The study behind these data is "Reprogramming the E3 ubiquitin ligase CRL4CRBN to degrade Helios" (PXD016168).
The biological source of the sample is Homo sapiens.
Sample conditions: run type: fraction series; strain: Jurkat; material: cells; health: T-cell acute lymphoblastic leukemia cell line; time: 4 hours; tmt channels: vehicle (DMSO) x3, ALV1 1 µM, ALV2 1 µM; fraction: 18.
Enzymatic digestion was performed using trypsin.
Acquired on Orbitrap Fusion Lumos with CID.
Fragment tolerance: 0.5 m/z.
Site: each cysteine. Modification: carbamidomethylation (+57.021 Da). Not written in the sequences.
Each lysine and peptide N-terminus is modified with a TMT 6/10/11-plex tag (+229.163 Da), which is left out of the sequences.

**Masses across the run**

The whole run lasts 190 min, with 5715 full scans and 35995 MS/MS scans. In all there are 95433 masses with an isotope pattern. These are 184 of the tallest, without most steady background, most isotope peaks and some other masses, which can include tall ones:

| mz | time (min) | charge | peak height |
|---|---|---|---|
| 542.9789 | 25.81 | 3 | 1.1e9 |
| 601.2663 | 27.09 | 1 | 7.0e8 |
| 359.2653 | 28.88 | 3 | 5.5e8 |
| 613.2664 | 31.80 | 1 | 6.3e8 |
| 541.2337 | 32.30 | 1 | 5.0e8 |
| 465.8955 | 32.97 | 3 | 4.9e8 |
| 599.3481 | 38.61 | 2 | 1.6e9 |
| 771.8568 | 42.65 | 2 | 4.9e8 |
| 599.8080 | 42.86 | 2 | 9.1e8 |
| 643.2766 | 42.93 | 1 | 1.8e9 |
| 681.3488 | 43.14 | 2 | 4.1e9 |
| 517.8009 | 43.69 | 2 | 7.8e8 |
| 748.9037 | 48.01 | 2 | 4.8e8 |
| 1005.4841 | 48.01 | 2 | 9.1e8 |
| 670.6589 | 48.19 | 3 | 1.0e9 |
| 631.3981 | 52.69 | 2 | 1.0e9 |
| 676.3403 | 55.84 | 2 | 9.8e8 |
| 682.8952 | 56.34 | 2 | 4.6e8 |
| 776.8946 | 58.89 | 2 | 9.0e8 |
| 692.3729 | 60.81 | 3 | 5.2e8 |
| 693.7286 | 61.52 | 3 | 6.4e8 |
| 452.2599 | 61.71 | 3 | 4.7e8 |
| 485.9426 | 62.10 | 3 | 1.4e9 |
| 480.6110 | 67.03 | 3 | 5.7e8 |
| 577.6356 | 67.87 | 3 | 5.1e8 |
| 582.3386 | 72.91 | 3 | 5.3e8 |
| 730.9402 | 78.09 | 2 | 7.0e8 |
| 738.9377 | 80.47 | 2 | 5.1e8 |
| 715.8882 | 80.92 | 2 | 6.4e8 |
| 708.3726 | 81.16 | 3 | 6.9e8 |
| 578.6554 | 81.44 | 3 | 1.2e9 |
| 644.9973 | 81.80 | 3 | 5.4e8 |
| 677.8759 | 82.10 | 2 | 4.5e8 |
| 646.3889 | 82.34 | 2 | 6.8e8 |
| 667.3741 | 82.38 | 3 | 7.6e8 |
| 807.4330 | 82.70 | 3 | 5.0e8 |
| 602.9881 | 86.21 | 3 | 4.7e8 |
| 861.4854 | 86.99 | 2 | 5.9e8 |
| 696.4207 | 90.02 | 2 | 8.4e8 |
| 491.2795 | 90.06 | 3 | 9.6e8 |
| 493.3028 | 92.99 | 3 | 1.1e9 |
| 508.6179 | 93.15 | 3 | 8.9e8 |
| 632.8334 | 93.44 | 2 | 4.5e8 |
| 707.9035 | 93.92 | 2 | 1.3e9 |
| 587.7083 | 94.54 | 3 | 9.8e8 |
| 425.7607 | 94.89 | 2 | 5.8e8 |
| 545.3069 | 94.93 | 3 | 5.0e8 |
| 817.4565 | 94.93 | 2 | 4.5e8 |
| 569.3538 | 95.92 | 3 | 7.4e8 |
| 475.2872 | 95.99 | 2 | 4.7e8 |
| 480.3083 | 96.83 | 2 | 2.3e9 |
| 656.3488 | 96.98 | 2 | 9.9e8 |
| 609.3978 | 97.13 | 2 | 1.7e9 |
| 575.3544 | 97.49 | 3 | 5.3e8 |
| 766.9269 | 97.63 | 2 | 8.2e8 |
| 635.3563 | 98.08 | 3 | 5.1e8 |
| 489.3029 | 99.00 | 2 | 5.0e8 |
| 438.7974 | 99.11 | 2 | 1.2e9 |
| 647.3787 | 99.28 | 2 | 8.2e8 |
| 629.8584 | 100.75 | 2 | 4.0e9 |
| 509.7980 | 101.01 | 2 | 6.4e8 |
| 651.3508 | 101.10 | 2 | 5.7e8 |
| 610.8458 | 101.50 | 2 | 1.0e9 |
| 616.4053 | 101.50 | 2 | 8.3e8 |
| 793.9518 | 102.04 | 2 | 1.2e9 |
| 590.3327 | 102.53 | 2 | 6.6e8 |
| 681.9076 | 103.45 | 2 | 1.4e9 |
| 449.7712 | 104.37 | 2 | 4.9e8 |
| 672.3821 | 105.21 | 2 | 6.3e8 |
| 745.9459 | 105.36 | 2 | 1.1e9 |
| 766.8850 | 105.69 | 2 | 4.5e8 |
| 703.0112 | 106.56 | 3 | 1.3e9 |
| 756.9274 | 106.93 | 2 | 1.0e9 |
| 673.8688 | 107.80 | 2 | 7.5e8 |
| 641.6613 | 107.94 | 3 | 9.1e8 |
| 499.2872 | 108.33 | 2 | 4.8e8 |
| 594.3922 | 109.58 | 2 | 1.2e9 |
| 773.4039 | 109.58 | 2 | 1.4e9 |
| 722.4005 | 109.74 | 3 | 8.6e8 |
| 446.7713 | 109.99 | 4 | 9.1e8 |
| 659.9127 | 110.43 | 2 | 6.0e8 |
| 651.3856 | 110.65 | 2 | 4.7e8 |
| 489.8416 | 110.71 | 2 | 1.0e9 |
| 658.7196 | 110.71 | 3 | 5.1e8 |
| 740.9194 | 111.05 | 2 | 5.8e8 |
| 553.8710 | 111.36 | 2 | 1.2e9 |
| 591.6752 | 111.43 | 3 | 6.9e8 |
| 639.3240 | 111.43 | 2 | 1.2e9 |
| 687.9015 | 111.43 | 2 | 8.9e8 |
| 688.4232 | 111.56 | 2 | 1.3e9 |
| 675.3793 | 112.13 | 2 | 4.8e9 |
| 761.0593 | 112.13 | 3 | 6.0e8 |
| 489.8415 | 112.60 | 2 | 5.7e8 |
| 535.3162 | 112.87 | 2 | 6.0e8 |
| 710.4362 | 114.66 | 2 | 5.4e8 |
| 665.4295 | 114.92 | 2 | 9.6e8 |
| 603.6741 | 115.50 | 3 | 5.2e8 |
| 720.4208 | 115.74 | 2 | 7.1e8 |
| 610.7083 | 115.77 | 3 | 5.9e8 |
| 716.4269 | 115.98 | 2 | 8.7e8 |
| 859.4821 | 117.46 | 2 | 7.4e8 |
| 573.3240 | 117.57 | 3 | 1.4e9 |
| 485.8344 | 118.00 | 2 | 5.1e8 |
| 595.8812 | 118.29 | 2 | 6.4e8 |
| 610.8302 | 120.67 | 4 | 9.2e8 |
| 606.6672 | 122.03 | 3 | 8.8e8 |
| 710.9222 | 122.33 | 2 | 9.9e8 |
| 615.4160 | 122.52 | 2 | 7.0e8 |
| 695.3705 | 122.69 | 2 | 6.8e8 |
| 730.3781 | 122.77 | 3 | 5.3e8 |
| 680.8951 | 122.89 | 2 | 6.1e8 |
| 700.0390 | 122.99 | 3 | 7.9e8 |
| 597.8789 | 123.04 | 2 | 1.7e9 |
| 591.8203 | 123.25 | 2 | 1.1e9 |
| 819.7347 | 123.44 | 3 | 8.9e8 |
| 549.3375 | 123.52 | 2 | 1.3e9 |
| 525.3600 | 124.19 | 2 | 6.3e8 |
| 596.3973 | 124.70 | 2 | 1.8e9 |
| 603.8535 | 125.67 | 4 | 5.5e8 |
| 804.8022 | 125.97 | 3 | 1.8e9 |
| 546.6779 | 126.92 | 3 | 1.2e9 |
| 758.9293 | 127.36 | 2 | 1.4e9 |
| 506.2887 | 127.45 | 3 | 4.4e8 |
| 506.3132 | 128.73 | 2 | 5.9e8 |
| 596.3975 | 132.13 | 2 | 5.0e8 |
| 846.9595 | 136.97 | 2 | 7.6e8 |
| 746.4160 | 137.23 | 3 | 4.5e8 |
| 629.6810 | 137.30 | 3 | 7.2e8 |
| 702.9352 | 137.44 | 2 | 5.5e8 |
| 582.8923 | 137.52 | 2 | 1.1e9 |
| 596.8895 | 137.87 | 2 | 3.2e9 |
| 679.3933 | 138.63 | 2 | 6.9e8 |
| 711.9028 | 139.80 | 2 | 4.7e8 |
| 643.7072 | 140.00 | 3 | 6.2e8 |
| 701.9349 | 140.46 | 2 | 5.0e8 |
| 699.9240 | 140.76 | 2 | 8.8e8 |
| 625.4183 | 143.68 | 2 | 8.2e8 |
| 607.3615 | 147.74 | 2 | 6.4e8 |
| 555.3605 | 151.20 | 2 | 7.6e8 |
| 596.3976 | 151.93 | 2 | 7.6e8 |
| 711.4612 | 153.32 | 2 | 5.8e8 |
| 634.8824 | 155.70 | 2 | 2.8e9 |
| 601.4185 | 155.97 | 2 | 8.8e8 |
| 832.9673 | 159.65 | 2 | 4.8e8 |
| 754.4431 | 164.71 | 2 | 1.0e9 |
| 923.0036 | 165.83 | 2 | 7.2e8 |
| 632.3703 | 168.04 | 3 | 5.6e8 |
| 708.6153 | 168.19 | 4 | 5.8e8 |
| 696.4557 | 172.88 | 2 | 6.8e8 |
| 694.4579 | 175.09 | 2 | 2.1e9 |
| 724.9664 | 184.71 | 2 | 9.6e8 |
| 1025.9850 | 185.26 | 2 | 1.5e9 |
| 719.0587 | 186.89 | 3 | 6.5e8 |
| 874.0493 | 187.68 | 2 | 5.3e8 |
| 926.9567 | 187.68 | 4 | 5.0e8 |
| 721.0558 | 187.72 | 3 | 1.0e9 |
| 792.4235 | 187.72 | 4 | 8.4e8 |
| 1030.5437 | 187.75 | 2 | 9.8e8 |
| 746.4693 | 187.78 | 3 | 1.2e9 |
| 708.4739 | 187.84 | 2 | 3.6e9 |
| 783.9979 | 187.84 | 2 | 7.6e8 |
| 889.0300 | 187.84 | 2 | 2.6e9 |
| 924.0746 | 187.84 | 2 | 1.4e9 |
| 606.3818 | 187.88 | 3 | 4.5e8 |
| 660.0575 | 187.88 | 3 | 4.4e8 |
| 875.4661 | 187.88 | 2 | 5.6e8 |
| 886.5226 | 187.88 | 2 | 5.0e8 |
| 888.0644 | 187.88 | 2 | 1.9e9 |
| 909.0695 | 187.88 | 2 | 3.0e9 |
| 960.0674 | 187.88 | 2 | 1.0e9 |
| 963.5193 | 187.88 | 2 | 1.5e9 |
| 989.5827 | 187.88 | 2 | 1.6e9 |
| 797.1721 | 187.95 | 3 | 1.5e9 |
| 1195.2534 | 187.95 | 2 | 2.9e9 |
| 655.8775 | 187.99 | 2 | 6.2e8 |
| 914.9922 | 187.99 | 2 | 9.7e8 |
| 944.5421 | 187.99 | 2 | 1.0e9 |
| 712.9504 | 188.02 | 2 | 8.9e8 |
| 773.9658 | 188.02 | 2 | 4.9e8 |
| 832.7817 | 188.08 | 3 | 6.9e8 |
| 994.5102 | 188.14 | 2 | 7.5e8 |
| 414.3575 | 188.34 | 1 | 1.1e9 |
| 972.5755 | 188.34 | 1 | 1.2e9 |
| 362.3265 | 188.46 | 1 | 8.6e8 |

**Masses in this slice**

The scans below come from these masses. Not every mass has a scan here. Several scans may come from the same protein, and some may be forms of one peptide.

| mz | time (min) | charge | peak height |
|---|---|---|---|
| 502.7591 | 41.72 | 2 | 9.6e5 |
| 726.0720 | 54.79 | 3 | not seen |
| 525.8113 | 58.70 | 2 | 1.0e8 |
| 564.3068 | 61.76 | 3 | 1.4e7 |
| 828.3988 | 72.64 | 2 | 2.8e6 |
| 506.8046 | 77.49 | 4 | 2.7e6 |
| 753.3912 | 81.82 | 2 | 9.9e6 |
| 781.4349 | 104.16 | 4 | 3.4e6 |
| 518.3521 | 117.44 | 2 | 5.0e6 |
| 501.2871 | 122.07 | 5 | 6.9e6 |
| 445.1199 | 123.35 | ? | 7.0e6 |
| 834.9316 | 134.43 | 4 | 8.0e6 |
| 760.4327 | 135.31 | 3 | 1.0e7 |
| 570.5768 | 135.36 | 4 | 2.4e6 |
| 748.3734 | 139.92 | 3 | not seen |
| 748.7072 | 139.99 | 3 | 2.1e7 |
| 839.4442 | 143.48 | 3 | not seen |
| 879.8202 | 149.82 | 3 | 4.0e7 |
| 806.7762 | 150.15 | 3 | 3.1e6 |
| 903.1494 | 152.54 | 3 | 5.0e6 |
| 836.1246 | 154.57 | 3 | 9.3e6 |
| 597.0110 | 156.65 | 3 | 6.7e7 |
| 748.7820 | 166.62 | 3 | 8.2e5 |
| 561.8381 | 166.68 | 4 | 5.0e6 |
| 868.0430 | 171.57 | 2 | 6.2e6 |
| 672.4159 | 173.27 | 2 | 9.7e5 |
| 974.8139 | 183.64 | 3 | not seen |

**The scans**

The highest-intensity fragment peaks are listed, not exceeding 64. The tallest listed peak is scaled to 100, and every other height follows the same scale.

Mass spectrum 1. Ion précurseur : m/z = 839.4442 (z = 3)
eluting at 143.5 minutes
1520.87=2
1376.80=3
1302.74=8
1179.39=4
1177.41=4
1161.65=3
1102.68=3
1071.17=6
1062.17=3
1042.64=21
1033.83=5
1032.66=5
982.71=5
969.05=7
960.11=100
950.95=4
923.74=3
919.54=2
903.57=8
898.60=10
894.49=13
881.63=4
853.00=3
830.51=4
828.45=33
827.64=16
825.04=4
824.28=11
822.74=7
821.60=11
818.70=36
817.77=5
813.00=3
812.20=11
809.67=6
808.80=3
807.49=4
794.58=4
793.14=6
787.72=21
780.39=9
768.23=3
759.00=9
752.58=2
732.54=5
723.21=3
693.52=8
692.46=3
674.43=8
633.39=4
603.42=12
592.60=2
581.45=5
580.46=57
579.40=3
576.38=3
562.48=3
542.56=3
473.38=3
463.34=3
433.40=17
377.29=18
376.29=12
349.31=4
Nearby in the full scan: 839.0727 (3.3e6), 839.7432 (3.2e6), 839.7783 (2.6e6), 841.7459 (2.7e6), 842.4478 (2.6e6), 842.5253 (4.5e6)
Call: GTLSDSEIETNSATSTIFGK (prob. 99%)
Marked peaks: 376.29 (y1); 433.40 (y2); 473.38 (a3); 580.46 (y3); 581.45 (y3 13C); 693.52 (y4); 732.54 (b12++); 759.00 (b13-H2O++); 794.58 (y5); 818.70 (b14++); 853.00 (b15-H2O++); 881.63 (y6); 898.60 (y15-H2O++); 903.57 (b16-H2O++); 919.54 (b7); 960.11 (b17-H2O++); 969.05 (b17++); 982.71 (y7); 1032.66 (b8); 1042.64 (b18++); 1062.17 (b19-H2O++); 1071.17 (b19++); 1161.65 (b9); 1376.80 (b11)

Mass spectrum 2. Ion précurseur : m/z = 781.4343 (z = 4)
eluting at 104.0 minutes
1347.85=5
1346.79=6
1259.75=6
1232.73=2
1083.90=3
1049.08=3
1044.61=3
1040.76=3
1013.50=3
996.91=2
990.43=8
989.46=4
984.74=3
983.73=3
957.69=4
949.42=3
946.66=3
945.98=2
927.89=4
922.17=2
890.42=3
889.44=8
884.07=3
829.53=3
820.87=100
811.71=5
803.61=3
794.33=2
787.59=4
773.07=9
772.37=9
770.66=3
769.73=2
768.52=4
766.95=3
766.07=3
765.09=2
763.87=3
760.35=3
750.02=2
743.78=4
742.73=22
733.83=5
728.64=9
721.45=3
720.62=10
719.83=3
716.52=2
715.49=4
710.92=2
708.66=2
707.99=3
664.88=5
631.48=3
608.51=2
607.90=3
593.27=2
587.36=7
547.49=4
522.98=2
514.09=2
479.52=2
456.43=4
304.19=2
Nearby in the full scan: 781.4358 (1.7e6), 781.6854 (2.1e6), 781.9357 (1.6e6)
Call: LLMQNQSSTNHPGASIALSRPSLNK (prob. 99%)
Marked peaks: 456.43 (b2); 707.99 (y11++); 715.49 (b4); 716.52 (b4 13C); 742.73 (b11++); 772.37 (y13++); 787.59 (y5); 820.87 (y14++); 829.53 (b5); 889.44 (y15++ or b15-H2O++); 957.69 (b6); 990.43 (b17++); 1044.61 (b7); 1232.73 (b9); 1346.79 (b10); 1347.85 (b10 13C)

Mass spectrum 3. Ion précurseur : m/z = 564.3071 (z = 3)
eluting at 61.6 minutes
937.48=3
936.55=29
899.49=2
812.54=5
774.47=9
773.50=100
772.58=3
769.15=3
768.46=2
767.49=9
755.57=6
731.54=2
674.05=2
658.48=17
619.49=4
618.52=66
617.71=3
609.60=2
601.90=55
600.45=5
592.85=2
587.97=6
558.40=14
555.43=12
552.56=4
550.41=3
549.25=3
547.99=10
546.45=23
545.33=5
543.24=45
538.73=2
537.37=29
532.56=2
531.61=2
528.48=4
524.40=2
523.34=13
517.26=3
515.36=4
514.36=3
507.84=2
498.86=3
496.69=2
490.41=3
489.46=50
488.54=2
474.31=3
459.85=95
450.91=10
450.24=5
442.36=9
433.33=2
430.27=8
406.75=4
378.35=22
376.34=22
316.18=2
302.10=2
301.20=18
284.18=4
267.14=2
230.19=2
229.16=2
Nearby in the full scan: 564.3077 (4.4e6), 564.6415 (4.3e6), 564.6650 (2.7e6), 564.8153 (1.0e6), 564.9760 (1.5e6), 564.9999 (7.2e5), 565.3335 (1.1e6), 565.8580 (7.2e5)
Call: DEAIDYHELK (prob. 99%)
Marked peaks: 376.34 (y1); 378.35 (y4++ or b5-H2O++); 450.91 (y5-H2O++); 459.85 (y5++); 474.31 (b2); 489.46 (y2); 490.41 (y2 13C); 537.37 (b7++); 545.33 (b3); 558.40 (precursor-H2O+++); 601.90 (b8++); 618.52 (y3); 619.49 (y3 13C); 658.48 (b4); 755.57 (y4); 773.50 (b5); 774.47 (b5 13C); 936.55 (b6); 937.48 (b6 13C)

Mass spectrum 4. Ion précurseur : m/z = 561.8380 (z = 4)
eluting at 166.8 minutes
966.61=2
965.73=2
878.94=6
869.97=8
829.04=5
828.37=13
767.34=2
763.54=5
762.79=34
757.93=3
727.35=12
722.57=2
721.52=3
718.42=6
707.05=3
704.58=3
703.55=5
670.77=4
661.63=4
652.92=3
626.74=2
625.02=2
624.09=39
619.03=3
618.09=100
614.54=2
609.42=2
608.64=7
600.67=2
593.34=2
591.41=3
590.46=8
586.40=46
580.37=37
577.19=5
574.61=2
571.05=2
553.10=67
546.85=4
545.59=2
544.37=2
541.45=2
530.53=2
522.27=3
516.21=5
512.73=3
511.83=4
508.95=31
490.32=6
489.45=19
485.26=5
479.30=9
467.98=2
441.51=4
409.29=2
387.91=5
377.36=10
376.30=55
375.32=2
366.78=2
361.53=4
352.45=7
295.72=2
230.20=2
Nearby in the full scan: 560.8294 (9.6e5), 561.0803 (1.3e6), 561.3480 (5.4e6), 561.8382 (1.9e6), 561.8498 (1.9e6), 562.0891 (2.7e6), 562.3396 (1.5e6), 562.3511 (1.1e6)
Call: LLHTPHNPISLAMTLK (prob. 99%)
Marked peaks: 376.30 (y1); 377.36 (y1 13C); 489.45 (y2); 490.32 (y2 13C); 508.95 (b12+++); 586.40 (b14+++); 590.46 (y3); 591.41 (y3 13C); 624.09 (b15+++); 703.55 (y4-H2O); 721.52 (y4); 727.35 (b11++ or y11++); 762.79 (b12++); 828.37 (b13++); 869.97 (b14-NH3++ or b14-H2O++)

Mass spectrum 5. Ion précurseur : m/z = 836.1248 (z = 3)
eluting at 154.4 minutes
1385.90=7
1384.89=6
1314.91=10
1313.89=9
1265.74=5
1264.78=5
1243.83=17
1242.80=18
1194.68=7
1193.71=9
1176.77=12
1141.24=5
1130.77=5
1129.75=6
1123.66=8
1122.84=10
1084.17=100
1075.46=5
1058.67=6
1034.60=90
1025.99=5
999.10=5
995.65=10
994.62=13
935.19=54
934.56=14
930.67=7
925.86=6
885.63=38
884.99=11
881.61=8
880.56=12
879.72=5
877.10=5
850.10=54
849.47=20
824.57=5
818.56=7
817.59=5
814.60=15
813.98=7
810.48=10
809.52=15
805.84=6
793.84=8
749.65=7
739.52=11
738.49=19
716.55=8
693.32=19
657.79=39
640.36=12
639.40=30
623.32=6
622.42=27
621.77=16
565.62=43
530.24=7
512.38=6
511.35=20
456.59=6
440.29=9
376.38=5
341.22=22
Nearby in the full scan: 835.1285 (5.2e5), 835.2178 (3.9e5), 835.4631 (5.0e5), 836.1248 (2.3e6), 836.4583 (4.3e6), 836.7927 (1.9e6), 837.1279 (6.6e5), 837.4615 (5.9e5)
Call: QTASVTLQAIAAQNAAVQAVNAH (prob. 99%)
Marked peaks: 341.22 (y3); 440.29 (y4); 511.35 (y5); 565.62 (b9++); 622.42 (y6-NH3); 623.32 (y6-NH3 13C); 639.40 (y6); 640.36 (y6 13C); 657.79 (b11++); 693.32 (b12++); 716.55 (b5); 738.49 (y7); 739.52 (y7 13C); 809.52 (y8); 810.48 (y8 13C); 813.98 (b14++); 817.59 (b6); 849.47 (b15++); 880.56 (y9); 881.61 (y9 13C); 884.99 (b16++); 930.67 (b7); 934.56 (b17++); 994.62 (y10); 995.65 (y10 13C); 1058.67 (b8); 1129.75 (b9); 1130.77 (b9 13C); 1193.71 (y12); 1194.68 (y12 13C); 1242.80 (b10); 1243.83 (b10 13C); 1264.78 (y13); 1265.74 (y13 13C); 1313.89 (b11); 1384.89 (b12)

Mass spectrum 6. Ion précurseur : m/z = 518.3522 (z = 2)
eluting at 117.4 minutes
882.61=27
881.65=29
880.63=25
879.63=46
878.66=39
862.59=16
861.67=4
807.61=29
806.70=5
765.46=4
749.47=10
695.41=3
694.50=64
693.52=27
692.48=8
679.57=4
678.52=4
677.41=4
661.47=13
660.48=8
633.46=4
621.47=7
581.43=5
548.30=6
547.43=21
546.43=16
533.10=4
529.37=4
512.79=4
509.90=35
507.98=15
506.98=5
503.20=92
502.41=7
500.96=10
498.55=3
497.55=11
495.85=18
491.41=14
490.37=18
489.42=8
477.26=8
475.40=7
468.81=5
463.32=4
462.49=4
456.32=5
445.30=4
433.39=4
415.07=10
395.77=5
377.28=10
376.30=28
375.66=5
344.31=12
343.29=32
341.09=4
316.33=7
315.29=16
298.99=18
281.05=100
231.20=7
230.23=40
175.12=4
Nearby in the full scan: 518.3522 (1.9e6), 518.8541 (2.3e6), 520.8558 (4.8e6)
Call: no confident match

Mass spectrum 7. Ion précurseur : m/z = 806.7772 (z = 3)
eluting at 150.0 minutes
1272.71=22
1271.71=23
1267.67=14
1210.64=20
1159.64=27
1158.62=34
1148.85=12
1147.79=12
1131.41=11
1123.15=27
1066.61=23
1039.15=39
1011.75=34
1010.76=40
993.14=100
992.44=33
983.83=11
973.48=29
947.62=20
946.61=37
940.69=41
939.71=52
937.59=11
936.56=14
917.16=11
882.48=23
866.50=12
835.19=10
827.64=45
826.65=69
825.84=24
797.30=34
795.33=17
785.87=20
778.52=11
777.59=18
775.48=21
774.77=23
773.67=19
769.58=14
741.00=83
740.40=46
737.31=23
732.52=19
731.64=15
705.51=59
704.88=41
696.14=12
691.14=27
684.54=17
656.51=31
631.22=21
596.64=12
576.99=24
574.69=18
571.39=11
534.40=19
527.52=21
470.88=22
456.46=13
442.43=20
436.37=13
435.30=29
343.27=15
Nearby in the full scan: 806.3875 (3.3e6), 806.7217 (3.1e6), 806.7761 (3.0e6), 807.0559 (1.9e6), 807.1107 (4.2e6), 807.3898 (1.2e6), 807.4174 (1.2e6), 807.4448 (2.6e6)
Call: NNICSQPDLHAIGLSIIPAR (prob. 99%)
Marked peaks: 343.27 (y3); 456.46 (y4); 571.39 (b3); 574.69 (y11++); 631.22 (y12++); 656.51 (y6); 696.14 (b10-H2O++); 704.88 (b10++); 731.64 (b11-H2O++ or b4); 737.31 (y14++); 740.40 (b11++); 769.58 (y7); 797.30 (b12++); 825.84 (b13++); 826.65 (y8); 827.64 (y8 13C); 939.71 (y9); 946.61 (b6); 947.62 (b6 13C); 1010.76 (y10); 1147.79 (y11); 1158.62 (b8); 1159.64 (b8 13C); 1271.71 (b9); 1272.71 (b9 13C)

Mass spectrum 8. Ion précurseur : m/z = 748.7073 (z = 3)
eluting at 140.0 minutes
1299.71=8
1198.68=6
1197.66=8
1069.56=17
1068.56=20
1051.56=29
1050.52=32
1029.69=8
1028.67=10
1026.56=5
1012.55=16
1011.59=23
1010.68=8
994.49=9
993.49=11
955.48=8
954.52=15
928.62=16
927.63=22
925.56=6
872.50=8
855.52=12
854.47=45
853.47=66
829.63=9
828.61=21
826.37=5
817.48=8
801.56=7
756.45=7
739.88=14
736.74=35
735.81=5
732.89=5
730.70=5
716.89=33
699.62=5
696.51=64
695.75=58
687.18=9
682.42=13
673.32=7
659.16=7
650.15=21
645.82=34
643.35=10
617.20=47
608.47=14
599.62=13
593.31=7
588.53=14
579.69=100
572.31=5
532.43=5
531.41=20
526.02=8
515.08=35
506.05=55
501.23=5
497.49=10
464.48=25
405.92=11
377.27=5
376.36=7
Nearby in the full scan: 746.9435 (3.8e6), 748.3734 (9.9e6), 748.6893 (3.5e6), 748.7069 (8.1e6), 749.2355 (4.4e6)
Call: SDVPSLVTFGGTPYTDSDR selected as M+1 (prob. 99%)
Marked peaks: 497.49 (y9-H2O++); 515.08 (b8++); 531.41 (b3); 532.43 (b3 13C); 579.69 (b9-H2O++); 588.53 (b9++); 593.31 (y5); 608.47 (y11++); 617.20 (b10++); 645.82 (b11++); 659.16 (y12++); 687.18 (b12-H2O++); 695.75 (b12++); 756.45 (y6); 828.61 (b6); 829.63 (b6 13C); 853.47 (y7); 854.47 (y7 13C); 927.63 (b7); 928.62 (b7 13C); 954.52 (y8); 955.48 (y8 13C); 993.49 (y9-H2O); 1010.68 (b8-H2O); 1011.59 (y9); 1012.55 (y9 13C); 1028.67 (b8); 1029.69 (b8 13C); 1068.56 (y10); 1069.56 (y10 13C); 1197.66 (y11-H2O); 1198.68 (y11-H2O 13C)

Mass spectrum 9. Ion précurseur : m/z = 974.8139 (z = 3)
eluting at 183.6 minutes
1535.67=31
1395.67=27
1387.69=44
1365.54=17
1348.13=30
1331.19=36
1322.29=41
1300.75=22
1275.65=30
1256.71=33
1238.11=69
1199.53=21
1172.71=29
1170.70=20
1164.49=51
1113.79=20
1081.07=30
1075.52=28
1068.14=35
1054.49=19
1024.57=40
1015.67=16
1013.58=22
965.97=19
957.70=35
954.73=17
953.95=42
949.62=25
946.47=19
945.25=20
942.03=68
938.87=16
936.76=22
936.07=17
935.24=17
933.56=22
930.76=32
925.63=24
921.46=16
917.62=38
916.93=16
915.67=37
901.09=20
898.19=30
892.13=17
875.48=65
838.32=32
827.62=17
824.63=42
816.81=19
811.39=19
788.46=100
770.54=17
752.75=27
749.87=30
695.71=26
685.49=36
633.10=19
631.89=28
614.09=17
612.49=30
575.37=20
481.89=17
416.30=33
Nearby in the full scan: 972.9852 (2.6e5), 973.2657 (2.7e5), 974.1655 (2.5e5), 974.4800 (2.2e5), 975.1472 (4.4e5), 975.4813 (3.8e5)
Call: SVPVSAGGEGETSPYSLEASPLGQLM[Oxidation]N (prob. 99%)
Marked peaks: 416.30 (b2); 612.49 (b4); 685.49 (b13-H2O++); 770.54 (b6); 788.46 (y7); 824.63 (b15++); 827.62 (b7); 875.48 (y8); 915.67 (b17-H2O++); 946.47 (y9); 1013.58 (b9); 1015.67 (b19-H2O++); 1024.57 (b19++); 1068.14 (b20++); 1075.52 (y10); 1170.70 (y11-H2O); 1199.53 (b11); 1256.71 (b24-H2O++); 1275.65 (y12); 1300.75 (b12); 1322.29 (b25++); 1387.69 (b13); 1395.67 (b26++); 1535.67 (y14)

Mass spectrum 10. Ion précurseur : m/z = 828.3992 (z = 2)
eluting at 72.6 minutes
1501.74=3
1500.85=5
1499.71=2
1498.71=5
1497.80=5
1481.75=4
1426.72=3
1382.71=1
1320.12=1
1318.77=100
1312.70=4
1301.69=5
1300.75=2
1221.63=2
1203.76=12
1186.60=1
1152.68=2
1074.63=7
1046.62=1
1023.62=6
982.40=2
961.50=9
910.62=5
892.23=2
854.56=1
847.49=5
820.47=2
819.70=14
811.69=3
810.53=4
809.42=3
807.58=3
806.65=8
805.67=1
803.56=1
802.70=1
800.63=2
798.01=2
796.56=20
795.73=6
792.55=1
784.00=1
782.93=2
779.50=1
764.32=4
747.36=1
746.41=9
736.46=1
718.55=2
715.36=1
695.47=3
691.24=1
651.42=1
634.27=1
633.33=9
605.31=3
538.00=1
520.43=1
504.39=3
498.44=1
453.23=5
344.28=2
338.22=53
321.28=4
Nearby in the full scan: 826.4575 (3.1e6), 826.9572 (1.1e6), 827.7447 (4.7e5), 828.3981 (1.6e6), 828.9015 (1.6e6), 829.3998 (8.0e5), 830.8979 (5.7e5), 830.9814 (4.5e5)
Call: NCEITNLEDYR (prob. 99%)
Marked peaks: 321.28 (y2-NH3); 338.22 (y2); 344.28 (b1); 453.23 (y3); 504.39 (b2); 605.31 (a3); 633.33 (b3); 634.27 (b3 13C); 695.47 (y5); 746.41 (b4); 747.36 (b4 13C); 809.42 (y6); 819.70 (precursor-H2O++); 847.49 (b5); 910.62 (y7); 961.50 (b6); 1023.62 (y8); 1074.63 (b7); 1152.68 (y9); 1203.76 (b8); 1300.75 (b9-H2O); 1301.69 (b9-NH3); 1312.70 (y10); 1318.77 (b9); 1481.75 (b10)

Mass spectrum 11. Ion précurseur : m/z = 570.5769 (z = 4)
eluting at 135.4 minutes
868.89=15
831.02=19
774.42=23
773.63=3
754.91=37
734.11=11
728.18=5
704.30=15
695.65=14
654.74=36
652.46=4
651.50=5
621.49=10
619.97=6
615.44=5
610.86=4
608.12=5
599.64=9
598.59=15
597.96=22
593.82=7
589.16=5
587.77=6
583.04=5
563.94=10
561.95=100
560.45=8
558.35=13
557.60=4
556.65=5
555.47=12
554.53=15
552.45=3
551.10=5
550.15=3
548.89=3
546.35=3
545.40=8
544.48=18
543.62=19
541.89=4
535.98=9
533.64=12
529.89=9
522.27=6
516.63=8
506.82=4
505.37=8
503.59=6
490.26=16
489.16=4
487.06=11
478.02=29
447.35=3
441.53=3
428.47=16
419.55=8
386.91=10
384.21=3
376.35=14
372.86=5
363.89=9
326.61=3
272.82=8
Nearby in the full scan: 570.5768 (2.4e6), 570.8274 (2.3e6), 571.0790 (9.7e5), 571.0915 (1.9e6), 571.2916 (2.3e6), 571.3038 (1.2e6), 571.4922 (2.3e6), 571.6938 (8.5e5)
Call: MVNPTTVLESPHSLPAK (prob. 99%)
Marked peaks: 272.82 (y3++); 376.35 (y1); 447.35 (y2); 533.64 (y8++); 543.62 (b8++); 597.96 (y9++); 654.74 (y10++); 704.30 (y11++); 754.91 (y12++); 868.89 (b14++)

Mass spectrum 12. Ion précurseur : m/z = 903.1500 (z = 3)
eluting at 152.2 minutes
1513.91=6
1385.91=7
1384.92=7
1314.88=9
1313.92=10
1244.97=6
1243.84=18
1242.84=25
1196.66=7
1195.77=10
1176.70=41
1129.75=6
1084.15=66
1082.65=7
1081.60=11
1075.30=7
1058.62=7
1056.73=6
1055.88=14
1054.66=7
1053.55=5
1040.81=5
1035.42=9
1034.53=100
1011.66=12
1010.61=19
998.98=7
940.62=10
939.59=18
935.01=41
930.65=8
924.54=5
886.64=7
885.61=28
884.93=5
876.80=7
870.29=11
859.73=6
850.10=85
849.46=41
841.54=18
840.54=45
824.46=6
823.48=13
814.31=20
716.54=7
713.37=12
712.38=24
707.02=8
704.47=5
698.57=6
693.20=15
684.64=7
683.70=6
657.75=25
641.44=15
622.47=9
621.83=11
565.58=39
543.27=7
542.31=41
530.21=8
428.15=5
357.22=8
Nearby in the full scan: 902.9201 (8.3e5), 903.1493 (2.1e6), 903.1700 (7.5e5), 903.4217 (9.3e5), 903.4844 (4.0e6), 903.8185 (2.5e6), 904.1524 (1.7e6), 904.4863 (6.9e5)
Against scan 5, the neutral mass is about 201.08 Da heavier. Recurring here: that scan's b9++, b10, b11, b12, b12++, b14++, b15++ and b17++. Moved by the same mass: that scan's y3 to 542.31 (y5 here), y4 to 641.44 (y6 here), y5 to 712.38 (y7 here), y6 to 840.54 (y8 here), y7 to 939.59 (y9 here).
Call: QTASVTLQAIAAQNAAVQAVNAHSN (prob. 99%)
Marked peaks: 357.22 (y3); 428.15 (y4); 542.31 (y5); 543.27 (y5 13C); 565.58 (b9++); 641.44 (y6); 693.20 (b12++); 712.38 (y7); 713.37 (y7 13C); 716.54 (b5); 814.31 (b14++); 823.48 (y8-NH3); 824.46 (y8-NH3 13C); 840.54 (y8); 841.54 (y8 13C); 849.46 (b15++); 930.65 (b7); 935.01 (b17++); 939.59 (y9); 940.62 (y9 13C); 1010.61 (y10); 1011.66 (y10 13C); 1034.53 (b19++); 1058.62 (b8); 1081.60 (y11); 1082.65 (y11 13C); 1129.75 (b9); 1195.77 (y12); 1196.66 (y12 13C); 1242.84 (b10); 1243.84 (b10 13C); 1313.92 (b11); 1314.88 (b11 13C); 1384.92 (b12); 1385.91 (b12 13C)

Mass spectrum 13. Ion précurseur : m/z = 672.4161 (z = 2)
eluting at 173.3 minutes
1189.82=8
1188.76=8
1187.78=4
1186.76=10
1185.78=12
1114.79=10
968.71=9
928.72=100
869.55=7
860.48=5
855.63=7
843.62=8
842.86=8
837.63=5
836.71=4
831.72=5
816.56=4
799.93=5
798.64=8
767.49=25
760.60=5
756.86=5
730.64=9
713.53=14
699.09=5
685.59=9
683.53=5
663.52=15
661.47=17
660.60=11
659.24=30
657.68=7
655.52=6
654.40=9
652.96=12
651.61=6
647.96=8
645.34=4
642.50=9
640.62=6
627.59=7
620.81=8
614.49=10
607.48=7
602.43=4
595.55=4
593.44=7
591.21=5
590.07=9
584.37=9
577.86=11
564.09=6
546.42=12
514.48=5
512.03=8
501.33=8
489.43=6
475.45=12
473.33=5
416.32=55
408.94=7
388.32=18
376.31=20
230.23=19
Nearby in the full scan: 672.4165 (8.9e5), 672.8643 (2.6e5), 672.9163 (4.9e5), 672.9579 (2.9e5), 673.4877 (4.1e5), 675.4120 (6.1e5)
Call: WPAVWVK (prob. 98%)
Marked peaks: 376.31 (y1); 388.32 (a1); 416.32 (b1); 475.45 (y2); 584.37 (b3); 661.47 (y3); 663.52 (precursor-H2O++); 683.53 (b4); 760.60 (y4); 831.72 (y5); 869.55 (b5); 928.72 (y6); 968.71 (b6)

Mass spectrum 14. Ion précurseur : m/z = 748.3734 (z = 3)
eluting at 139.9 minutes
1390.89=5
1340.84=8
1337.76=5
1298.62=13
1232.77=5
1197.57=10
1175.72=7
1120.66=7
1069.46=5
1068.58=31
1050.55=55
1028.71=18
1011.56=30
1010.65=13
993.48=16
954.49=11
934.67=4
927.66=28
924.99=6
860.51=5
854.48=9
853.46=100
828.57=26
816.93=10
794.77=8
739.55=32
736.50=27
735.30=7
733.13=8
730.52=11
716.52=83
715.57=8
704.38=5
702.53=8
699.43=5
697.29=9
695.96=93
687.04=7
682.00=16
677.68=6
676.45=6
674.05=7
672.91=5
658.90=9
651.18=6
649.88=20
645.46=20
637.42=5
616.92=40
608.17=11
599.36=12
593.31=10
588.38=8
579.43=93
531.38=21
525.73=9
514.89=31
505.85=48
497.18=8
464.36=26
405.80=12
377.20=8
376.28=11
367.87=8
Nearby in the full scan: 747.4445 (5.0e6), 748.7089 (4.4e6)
Call: SDVPSLVTFGGTPYTDSDR (prob. 99%)
Marked peaks: 514.89 (b8++); 531.38 (b3); 579.43 (b9-H2O++); 588.38 (b9++); 593.31 (y5); 599.36 (y11-H2O++); 608.17 (b10-H2O++ or y11++); 616.92 (b10++); 645.46 (b11++); 649.88 (y12-H2O++); 658.90 (y12++); 687.04 (b12-H2O++); 695.96 (b12++); 699.43 (y13-H2O++); 715.57 (b5); 816.93 (b14-H2O++); 828.57 (b6); 853.46 (y7); 854.48 (y7 13C); 924.99 (b16-H2O++); 927.66 (b7); 954.49 (y8); 1010.65 (b8-H2O); 1011.56 (y9); 1028.71 (b8); 1068.58 (y10); 1069.46 (y10 13C); 1175.72 (b9); 1197.57 (y11-H2O); 1232.77 (b10); 1298.62 (y12-H2O); 1390.89 (b12)

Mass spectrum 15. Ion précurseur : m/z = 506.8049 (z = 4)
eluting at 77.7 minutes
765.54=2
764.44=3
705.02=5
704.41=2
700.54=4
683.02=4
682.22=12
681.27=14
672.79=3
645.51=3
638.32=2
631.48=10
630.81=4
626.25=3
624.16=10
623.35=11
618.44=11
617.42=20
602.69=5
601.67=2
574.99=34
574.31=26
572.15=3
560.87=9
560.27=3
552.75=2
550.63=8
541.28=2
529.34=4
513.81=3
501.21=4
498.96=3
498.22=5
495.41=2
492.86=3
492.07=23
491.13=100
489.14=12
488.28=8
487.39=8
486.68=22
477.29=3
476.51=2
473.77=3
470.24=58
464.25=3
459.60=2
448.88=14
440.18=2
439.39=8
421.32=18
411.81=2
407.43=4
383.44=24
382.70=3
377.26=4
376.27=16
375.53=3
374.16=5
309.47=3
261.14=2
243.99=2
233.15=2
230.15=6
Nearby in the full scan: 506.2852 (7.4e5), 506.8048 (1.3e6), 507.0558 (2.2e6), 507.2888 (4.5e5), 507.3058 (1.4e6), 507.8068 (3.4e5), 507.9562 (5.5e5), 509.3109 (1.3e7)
Call: KYPYHLM[Oxidation]LQK (prob. 90%)
Marked peaks: 376.27 (y1); 377.26 (y1 13C); 421.32 (b6+++); 470.24 (b7+++); 487.39 (y2-NH3); 550.63 (b9+++); 574.31 (b5++); 617.42 (y3); 764.44 (y4)

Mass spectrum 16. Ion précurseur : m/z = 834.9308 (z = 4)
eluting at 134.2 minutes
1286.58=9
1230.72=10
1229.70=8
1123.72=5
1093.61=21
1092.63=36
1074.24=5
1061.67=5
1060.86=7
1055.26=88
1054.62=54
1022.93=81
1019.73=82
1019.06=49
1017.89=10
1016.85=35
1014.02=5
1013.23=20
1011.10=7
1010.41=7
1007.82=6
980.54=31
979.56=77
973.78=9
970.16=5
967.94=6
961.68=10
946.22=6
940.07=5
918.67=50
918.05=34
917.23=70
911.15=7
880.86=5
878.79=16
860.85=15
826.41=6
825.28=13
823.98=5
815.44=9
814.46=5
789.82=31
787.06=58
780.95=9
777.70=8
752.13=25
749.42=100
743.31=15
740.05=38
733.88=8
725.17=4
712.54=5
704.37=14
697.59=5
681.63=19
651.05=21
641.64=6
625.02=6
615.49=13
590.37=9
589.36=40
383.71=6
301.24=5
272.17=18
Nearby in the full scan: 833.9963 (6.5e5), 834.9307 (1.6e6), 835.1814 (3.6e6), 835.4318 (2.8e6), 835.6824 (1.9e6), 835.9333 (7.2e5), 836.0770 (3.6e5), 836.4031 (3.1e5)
Call: APVIRPGGTLGLSEAADSDAHLFQDSTEPR (prob. 99%)
Marked peaks: 272.17 (y2); 301.24 (b1); 589.36 (y5); 590.37 (y5 13C); 615.49 (y10++); 651.05 (y11++); 681.63 (b12++); 704.37 (y6); 725.17 (b13++); 749.42 (b21+++); 752.13 (y13++); 787.06 (b22+++); 789.82 (b14++); 814.46 (y7-H2O); 815.44 (y7-NH3); 825.28 (b15++); 860.85 (b16++); 878.79 (b24+++); 917.23 (b25+++); 961.68 (b18++); 979.56 (y8); 980.54 (y8 13C); 1013.23 (y29+++); 1019.06 (b19++); 1022.93 (b28+++); 1054.62 (b20++); 1060.86 (b9-H2O); 1092.63 (y9); 1093.61 (y9 13C); 1229.70 (y10); 1230.72 (b11-H2O); 1286.58 (y25++)

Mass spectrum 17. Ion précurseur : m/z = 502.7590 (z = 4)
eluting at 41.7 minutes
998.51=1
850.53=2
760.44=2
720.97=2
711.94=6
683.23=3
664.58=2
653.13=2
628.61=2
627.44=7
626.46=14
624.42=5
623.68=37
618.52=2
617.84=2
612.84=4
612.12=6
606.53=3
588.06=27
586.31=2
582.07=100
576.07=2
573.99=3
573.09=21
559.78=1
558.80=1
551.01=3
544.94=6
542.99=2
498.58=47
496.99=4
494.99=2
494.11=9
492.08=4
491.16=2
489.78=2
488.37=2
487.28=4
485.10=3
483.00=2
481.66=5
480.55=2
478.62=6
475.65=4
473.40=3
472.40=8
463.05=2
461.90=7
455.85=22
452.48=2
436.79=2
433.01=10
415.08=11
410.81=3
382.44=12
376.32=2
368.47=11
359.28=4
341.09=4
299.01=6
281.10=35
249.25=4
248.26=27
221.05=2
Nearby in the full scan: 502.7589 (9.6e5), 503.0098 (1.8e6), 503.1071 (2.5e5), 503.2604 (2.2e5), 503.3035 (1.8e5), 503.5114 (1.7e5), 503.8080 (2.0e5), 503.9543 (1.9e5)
Call: none found

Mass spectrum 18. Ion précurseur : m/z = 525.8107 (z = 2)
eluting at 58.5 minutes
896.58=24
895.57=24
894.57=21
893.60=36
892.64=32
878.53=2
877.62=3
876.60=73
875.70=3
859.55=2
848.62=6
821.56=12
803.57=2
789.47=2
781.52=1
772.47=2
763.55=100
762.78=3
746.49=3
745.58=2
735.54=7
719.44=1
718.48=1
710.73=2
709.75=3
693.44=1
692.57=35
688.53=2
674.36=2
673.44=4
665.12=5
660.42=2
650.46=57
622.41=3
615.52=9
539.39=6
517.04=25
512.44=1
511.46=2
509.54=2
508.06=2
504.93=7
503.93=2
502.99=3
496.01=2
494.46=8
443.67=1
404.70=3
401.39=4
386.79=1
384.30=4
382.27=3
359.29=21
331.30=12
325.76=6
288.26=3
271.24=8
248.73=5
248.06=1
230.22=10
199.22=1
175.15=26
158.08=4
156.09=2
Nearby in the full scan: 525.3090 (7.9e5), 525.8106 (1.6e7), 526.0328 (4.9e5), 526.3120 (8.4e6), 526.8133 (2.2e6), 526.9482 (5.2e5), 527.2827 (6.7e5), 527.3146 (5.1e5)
Call: unidentified

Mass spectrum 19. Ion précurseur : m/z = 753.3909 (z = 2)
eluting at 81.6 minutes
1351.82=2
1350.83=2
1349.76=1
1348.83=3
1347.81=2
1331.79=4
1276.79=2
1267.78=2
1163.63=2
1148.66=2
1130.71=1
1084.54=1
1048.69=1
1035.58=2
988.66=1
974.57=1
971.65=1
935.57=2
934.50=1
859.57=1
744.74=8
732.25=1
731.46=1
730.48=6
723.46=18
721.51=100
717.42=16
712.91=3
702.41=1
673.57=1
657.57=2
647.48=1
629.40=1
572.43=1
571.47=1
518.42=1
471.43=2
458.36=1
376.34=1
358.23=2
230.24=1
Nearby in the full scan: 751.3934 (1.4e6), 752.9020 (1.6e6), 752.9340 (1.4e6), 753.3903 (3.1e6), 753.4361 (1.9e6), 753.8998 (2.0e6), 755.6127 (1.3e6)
Call: QLWM[Oxidation]GLQNDR (prob. 90%)
Marked peaks: 744.74 (precursor-H2O++); 1331.79 (b9)

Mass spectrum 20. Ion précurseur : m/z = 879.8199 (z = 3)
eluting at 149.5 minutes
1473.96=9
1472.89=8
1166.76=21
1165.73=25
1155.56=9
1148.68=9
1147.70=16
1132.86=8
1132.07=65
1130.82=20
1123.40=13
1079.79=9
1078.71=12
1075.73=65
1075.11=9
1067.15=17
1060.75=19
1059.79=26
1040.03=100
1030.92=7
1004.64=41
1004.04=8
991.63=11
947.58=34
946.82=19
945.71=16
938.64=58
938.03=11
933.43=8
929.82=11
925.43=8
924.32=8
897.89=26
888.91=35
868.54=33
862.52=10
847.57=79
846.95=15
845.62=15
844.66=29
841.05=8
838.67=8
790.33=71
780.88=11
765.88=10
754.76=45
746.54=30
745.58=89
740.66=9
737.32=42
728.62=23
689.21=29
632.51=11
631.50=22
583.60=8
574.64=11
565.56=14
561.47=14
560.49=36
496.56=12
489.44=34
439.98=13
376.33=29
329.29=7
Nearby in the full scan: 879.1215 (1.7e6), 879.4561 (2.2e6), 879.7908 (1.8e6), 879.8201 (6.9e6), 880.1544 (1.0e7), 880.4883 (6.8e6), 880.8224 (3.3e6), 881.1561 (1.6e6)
Call: VPHSLDLSSPNMANTVNAALK (prob. 99%)
Marked peaks: 329.29 (b1); 376.33 (y1); 439.98 (b6++); 489.44 (y2); 496.56 (b7++); 560.49 (y3); 561.47 (y3 13C); 583.60 (b9++); 631.50 (y4); 632.51 (y4 13C); 689.21 (b11++); 737.32 (y12++); 745.58 (y5); 746.54 (y5 13C); 754.76 (b12++); 780.88 (y13++ or b13-H2O++); 790.33 (b13++); 844.66 (y6); 845.62 (y6 13C); 846.95 (b14++); 897.89 (b15++); 938.03 (y16++ or b16-H2O++); 945.71 (y7); 991.63 (b7); 1004.04 (b17++); 1059.79 (y8); 1060.75 (y8 13C); 1075.11 (b19++); 1078.71 (b8); 1079.79 (b8 13C); 1130.82 (y9); 1132.07 (b20++); 1147.70 (b9-H2O); 1148.68 (b9-H2O 13C); 1155.56 (y20++); 1165.73 (b9); 1166.76 (b9 13C); 1472.89 (y12); 1473.96 (y12 13C)

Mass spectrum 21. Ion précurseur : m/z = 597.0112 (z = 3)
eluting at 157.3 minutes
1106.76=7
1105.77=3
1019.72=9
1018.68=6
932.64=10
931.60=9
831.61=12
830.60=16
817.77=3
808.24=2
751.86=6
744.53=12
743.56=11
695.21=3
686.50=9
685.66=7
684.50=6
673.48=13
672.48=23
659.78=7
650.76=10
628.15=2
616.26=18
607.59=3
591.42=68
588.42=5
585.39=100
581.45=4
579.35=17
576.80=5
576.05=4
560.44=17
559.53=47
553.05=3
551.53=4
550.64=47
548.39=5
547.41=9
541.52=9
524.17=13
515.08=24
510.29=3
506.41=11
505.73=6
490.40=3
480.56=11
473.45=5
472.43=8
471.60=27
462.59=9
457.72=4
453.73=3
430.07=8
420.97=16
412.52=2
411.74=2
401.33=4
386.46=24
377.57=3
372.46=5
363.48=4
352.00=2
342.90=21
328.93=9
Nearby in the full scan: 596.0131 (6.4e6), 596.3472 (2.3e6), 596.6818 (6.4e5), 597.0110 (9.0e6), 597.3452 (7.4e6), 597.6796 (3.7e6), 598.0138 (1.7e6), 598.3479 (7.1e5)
Call: LFGHSSTSALSAILR (prob. 99%)
Marked peaks: 342.90 (b4++); 372.46 (y7++); 386.46 (b5++); 401.33 (y3); 430.07 (b6++); 480.56 (b7++); 490.40 (b2); 515.08 (b8-H2O++); 524.17 (b8++); 547.41 (b3); 550.64 (b9-H2O++); 559.53 (y5 or b9++); 591.42 (precursor-H2O+++); 616.26 (b10++); 650.76 (y13++ or b11-H2O++); 672.48 (y6); 673.48 (y6 13C); 684.50 (b4); 743.56 (y7); 808.24 (b14++); 830.60 (y8); 931.60 (y9); 1018.68 (y10); 1105.77 (y11)

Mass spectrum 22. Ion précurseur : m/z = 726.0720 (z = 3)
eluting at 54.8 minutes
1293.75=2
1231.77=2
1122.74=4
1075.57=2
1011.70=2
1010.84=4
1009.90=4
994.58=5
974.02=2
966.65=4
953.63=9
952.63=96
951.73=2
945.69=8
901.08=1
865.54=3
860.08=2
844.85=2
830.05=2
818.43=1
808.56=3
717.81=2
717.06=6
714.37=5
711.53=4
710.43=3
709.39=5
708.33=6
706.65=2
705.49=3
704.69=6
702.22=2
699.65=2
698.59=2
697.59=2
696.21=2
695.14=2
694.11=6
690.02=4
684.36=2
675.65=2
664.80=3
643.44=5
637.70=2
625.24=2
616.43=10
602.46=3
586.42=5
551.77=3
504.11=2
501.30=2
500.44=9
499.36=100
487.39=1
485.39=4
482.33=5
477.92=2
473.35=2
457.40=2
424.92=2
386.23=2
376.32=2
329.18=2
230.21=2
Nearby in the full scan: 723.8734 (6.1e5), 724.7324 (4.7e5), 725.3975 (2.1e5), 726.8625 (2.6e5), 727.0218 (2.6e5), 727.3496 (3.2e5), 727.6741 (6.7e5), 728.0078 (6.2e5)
Call: EEAGKEEPPPLTPPAR (prob. 90%)
Marked peaks: 376.32 (y7++); 473.35 (y9++); 551.77 (b6++); 602.46 (y11++); 616.43 (b4 or b7++); 664.80 (b8++); 844.85 (y14++); 945.69 (y9)

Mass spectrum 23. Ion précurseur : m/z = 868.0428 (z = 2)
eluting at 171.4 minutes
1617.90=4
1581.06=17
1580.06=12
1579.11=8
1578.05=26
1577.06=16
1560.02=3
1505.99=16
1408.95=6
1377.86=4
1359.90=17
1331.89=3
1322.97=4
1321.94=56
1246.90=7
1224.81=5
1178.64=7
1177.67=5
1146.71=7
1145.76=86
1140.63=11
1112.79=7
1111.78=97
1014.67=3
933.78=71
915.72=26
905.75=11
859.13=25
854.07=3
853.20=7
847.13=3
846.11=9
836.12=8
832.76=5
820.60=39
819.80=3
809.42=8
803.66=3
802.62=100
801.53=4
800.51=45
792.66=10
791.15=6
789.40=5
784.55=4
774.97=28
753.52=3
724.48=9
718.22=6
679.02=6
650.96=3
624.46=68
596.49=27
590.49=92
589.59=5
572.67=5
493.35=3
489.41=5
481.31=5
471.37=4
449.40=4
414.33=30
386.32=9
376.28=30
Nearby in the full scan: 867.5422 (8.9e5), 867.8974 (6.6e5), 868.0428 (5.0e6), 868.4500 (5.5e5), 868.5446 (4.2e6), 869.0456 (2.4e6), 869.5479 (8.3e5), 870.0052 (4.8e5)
Call: PSPLPVIPDTIK (prob. 99%)
Marked peaks: 376.28 (y1); 386.32 (a2); 414.33 (b2); 449.40 (y6-H2O++); 471.37 (y2-H2O); 489.41 (y2); 493.35 (b3-H2O); 590.49 (y3); 596.49 (a4); 624.46 (b4); 784.55 (y5-H2O); 792.66 (a6); 802.62 (y5); 803.66 (y5 13C); 820.60 (b6); 859.13 (precursor-H2O++); 905.75 (a7); 915.72 (y6); 933.78 (b7); 1014.67 (y7); 1111.78 (y8); 1112.79 (y8 13C); 1145.76 (b9); 1146.71 (b9 13C); 1224.81 (y9); 1246.90 (b10); 1321.94 (y10); 1322.97 (y10 13C); 1331.89 (a11); 1359.90 (b11); 1408.95 (y11)

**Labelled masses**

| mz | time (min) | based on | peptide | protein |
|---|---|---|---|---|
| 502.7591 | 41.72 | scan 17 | no label | - |
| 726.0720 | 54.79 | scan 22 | EEAGKEEPPPLTPPAR | TNKS1BP1 |
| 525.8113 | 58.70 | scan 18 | no label | - |
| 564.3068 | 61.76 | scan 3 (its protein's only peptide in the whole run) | DEAIDYHELK | CETN3 (rests on one peptide) |
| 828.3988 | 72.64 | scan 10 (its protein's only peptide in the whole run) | NCEITNLEDYR | ANP32E (rests on one peptide) |
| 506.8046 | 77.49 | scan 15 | KYPYHLM[Oxidation]LQK | HUWE1 |
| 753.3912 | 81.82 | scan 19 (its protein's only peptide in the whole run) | QLWM[Oxidation]GLQNDR | ATG5 (rests on one peptide) |
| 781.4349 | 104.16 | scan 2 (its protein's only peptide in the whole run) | LLMQNQSSTNHPGASIALSRPSLNK | INIP (rests on one peptide) |
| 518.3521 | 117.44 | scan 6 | no label | - |
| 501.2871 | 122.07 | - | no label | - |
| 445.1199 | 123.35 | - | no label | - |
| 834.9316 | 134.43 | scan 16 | APVIRPGGTLGLSEAADSDAHLFQDSTEPR | TNKS1BP1 |
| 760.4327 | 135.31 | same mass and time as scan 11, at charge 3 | MVNPTTVLESPHSLPAK | HUWE1 |
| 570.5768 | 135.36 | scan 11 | MVNPTTVLESPHSLPAK | HUWE1 |
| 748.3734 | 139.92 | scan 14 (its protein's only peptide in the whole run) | SDVPSLVTFGGTPYTDSDR | KLHL26 (rests on one peptide) |
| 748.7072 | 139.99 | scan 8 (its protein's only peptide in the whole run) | SDVPSLVTFGGTPYTDSDR selected as M+1 | KLHL26 (rests on one peptide) |
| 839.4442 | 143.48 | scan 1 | GTLSDSEIETNSATSTIFGK | MADD (or a close relative) |
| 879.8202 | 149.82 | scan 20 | VPHSLDLSSPNMANTVNAALK | HUWE1 |
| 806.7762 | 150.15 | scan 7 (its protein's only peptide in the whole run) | NNICSQPDLHAIGLSIIPAR | XPC (rests on one peptide) |
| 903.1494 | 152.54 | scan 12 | QTASVTLQAIAAQNAAVQAVNAHSN | IMMT |
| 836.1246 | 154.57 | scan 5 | QTASVTLQAIAAQNAAVQAVNAH | IMMT |
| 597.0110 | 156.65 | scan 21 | LFGHSSTSALSAILR | HUWE1 |
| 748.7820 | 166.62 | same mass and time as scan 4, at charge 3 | LLHTPHNPISLAMTLK | SEPSECS |
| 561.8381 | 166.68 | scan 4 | LLHTPHNPISLAMTLK | SEPSECS |
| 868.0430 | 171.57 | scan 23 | PSPLPVIPDTIK | HUWE1 |
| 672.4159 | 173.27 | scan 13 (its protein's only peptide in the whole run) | WPAVWVK | SERINC3 (rests on one peptide) |
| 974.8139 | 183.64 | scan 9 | SVPVSAGGEGETSPYSLEASPLGQLM[Oxidation]N | HUWE1 |

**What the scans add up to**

- Scans 5 and 12: 2 peptides of MICOS complex subunit MIC60 (IMMT, Q16891). These scans cover residues 230-254 of its 758 residues.
- Scans 9, 11, 15, 20, 21 and 23: 6 peptides of E3 ubiquitin-protein ligase HUWE1 (HUWE1, Q7Z6Z7). These scans cover residues 1147-1156, 1209-1225, 1932-1943, 2228-2248, 3112-3126 and 3410-3436 of its 4374 residues.
- Scans 16 and 22: 2 peptides of 182 kDa tankyrase-1-binding protein (TNKS1BP1, Q9C0C2). These scans cover residues 120-135 and 1585-1614 of its 1729 residues.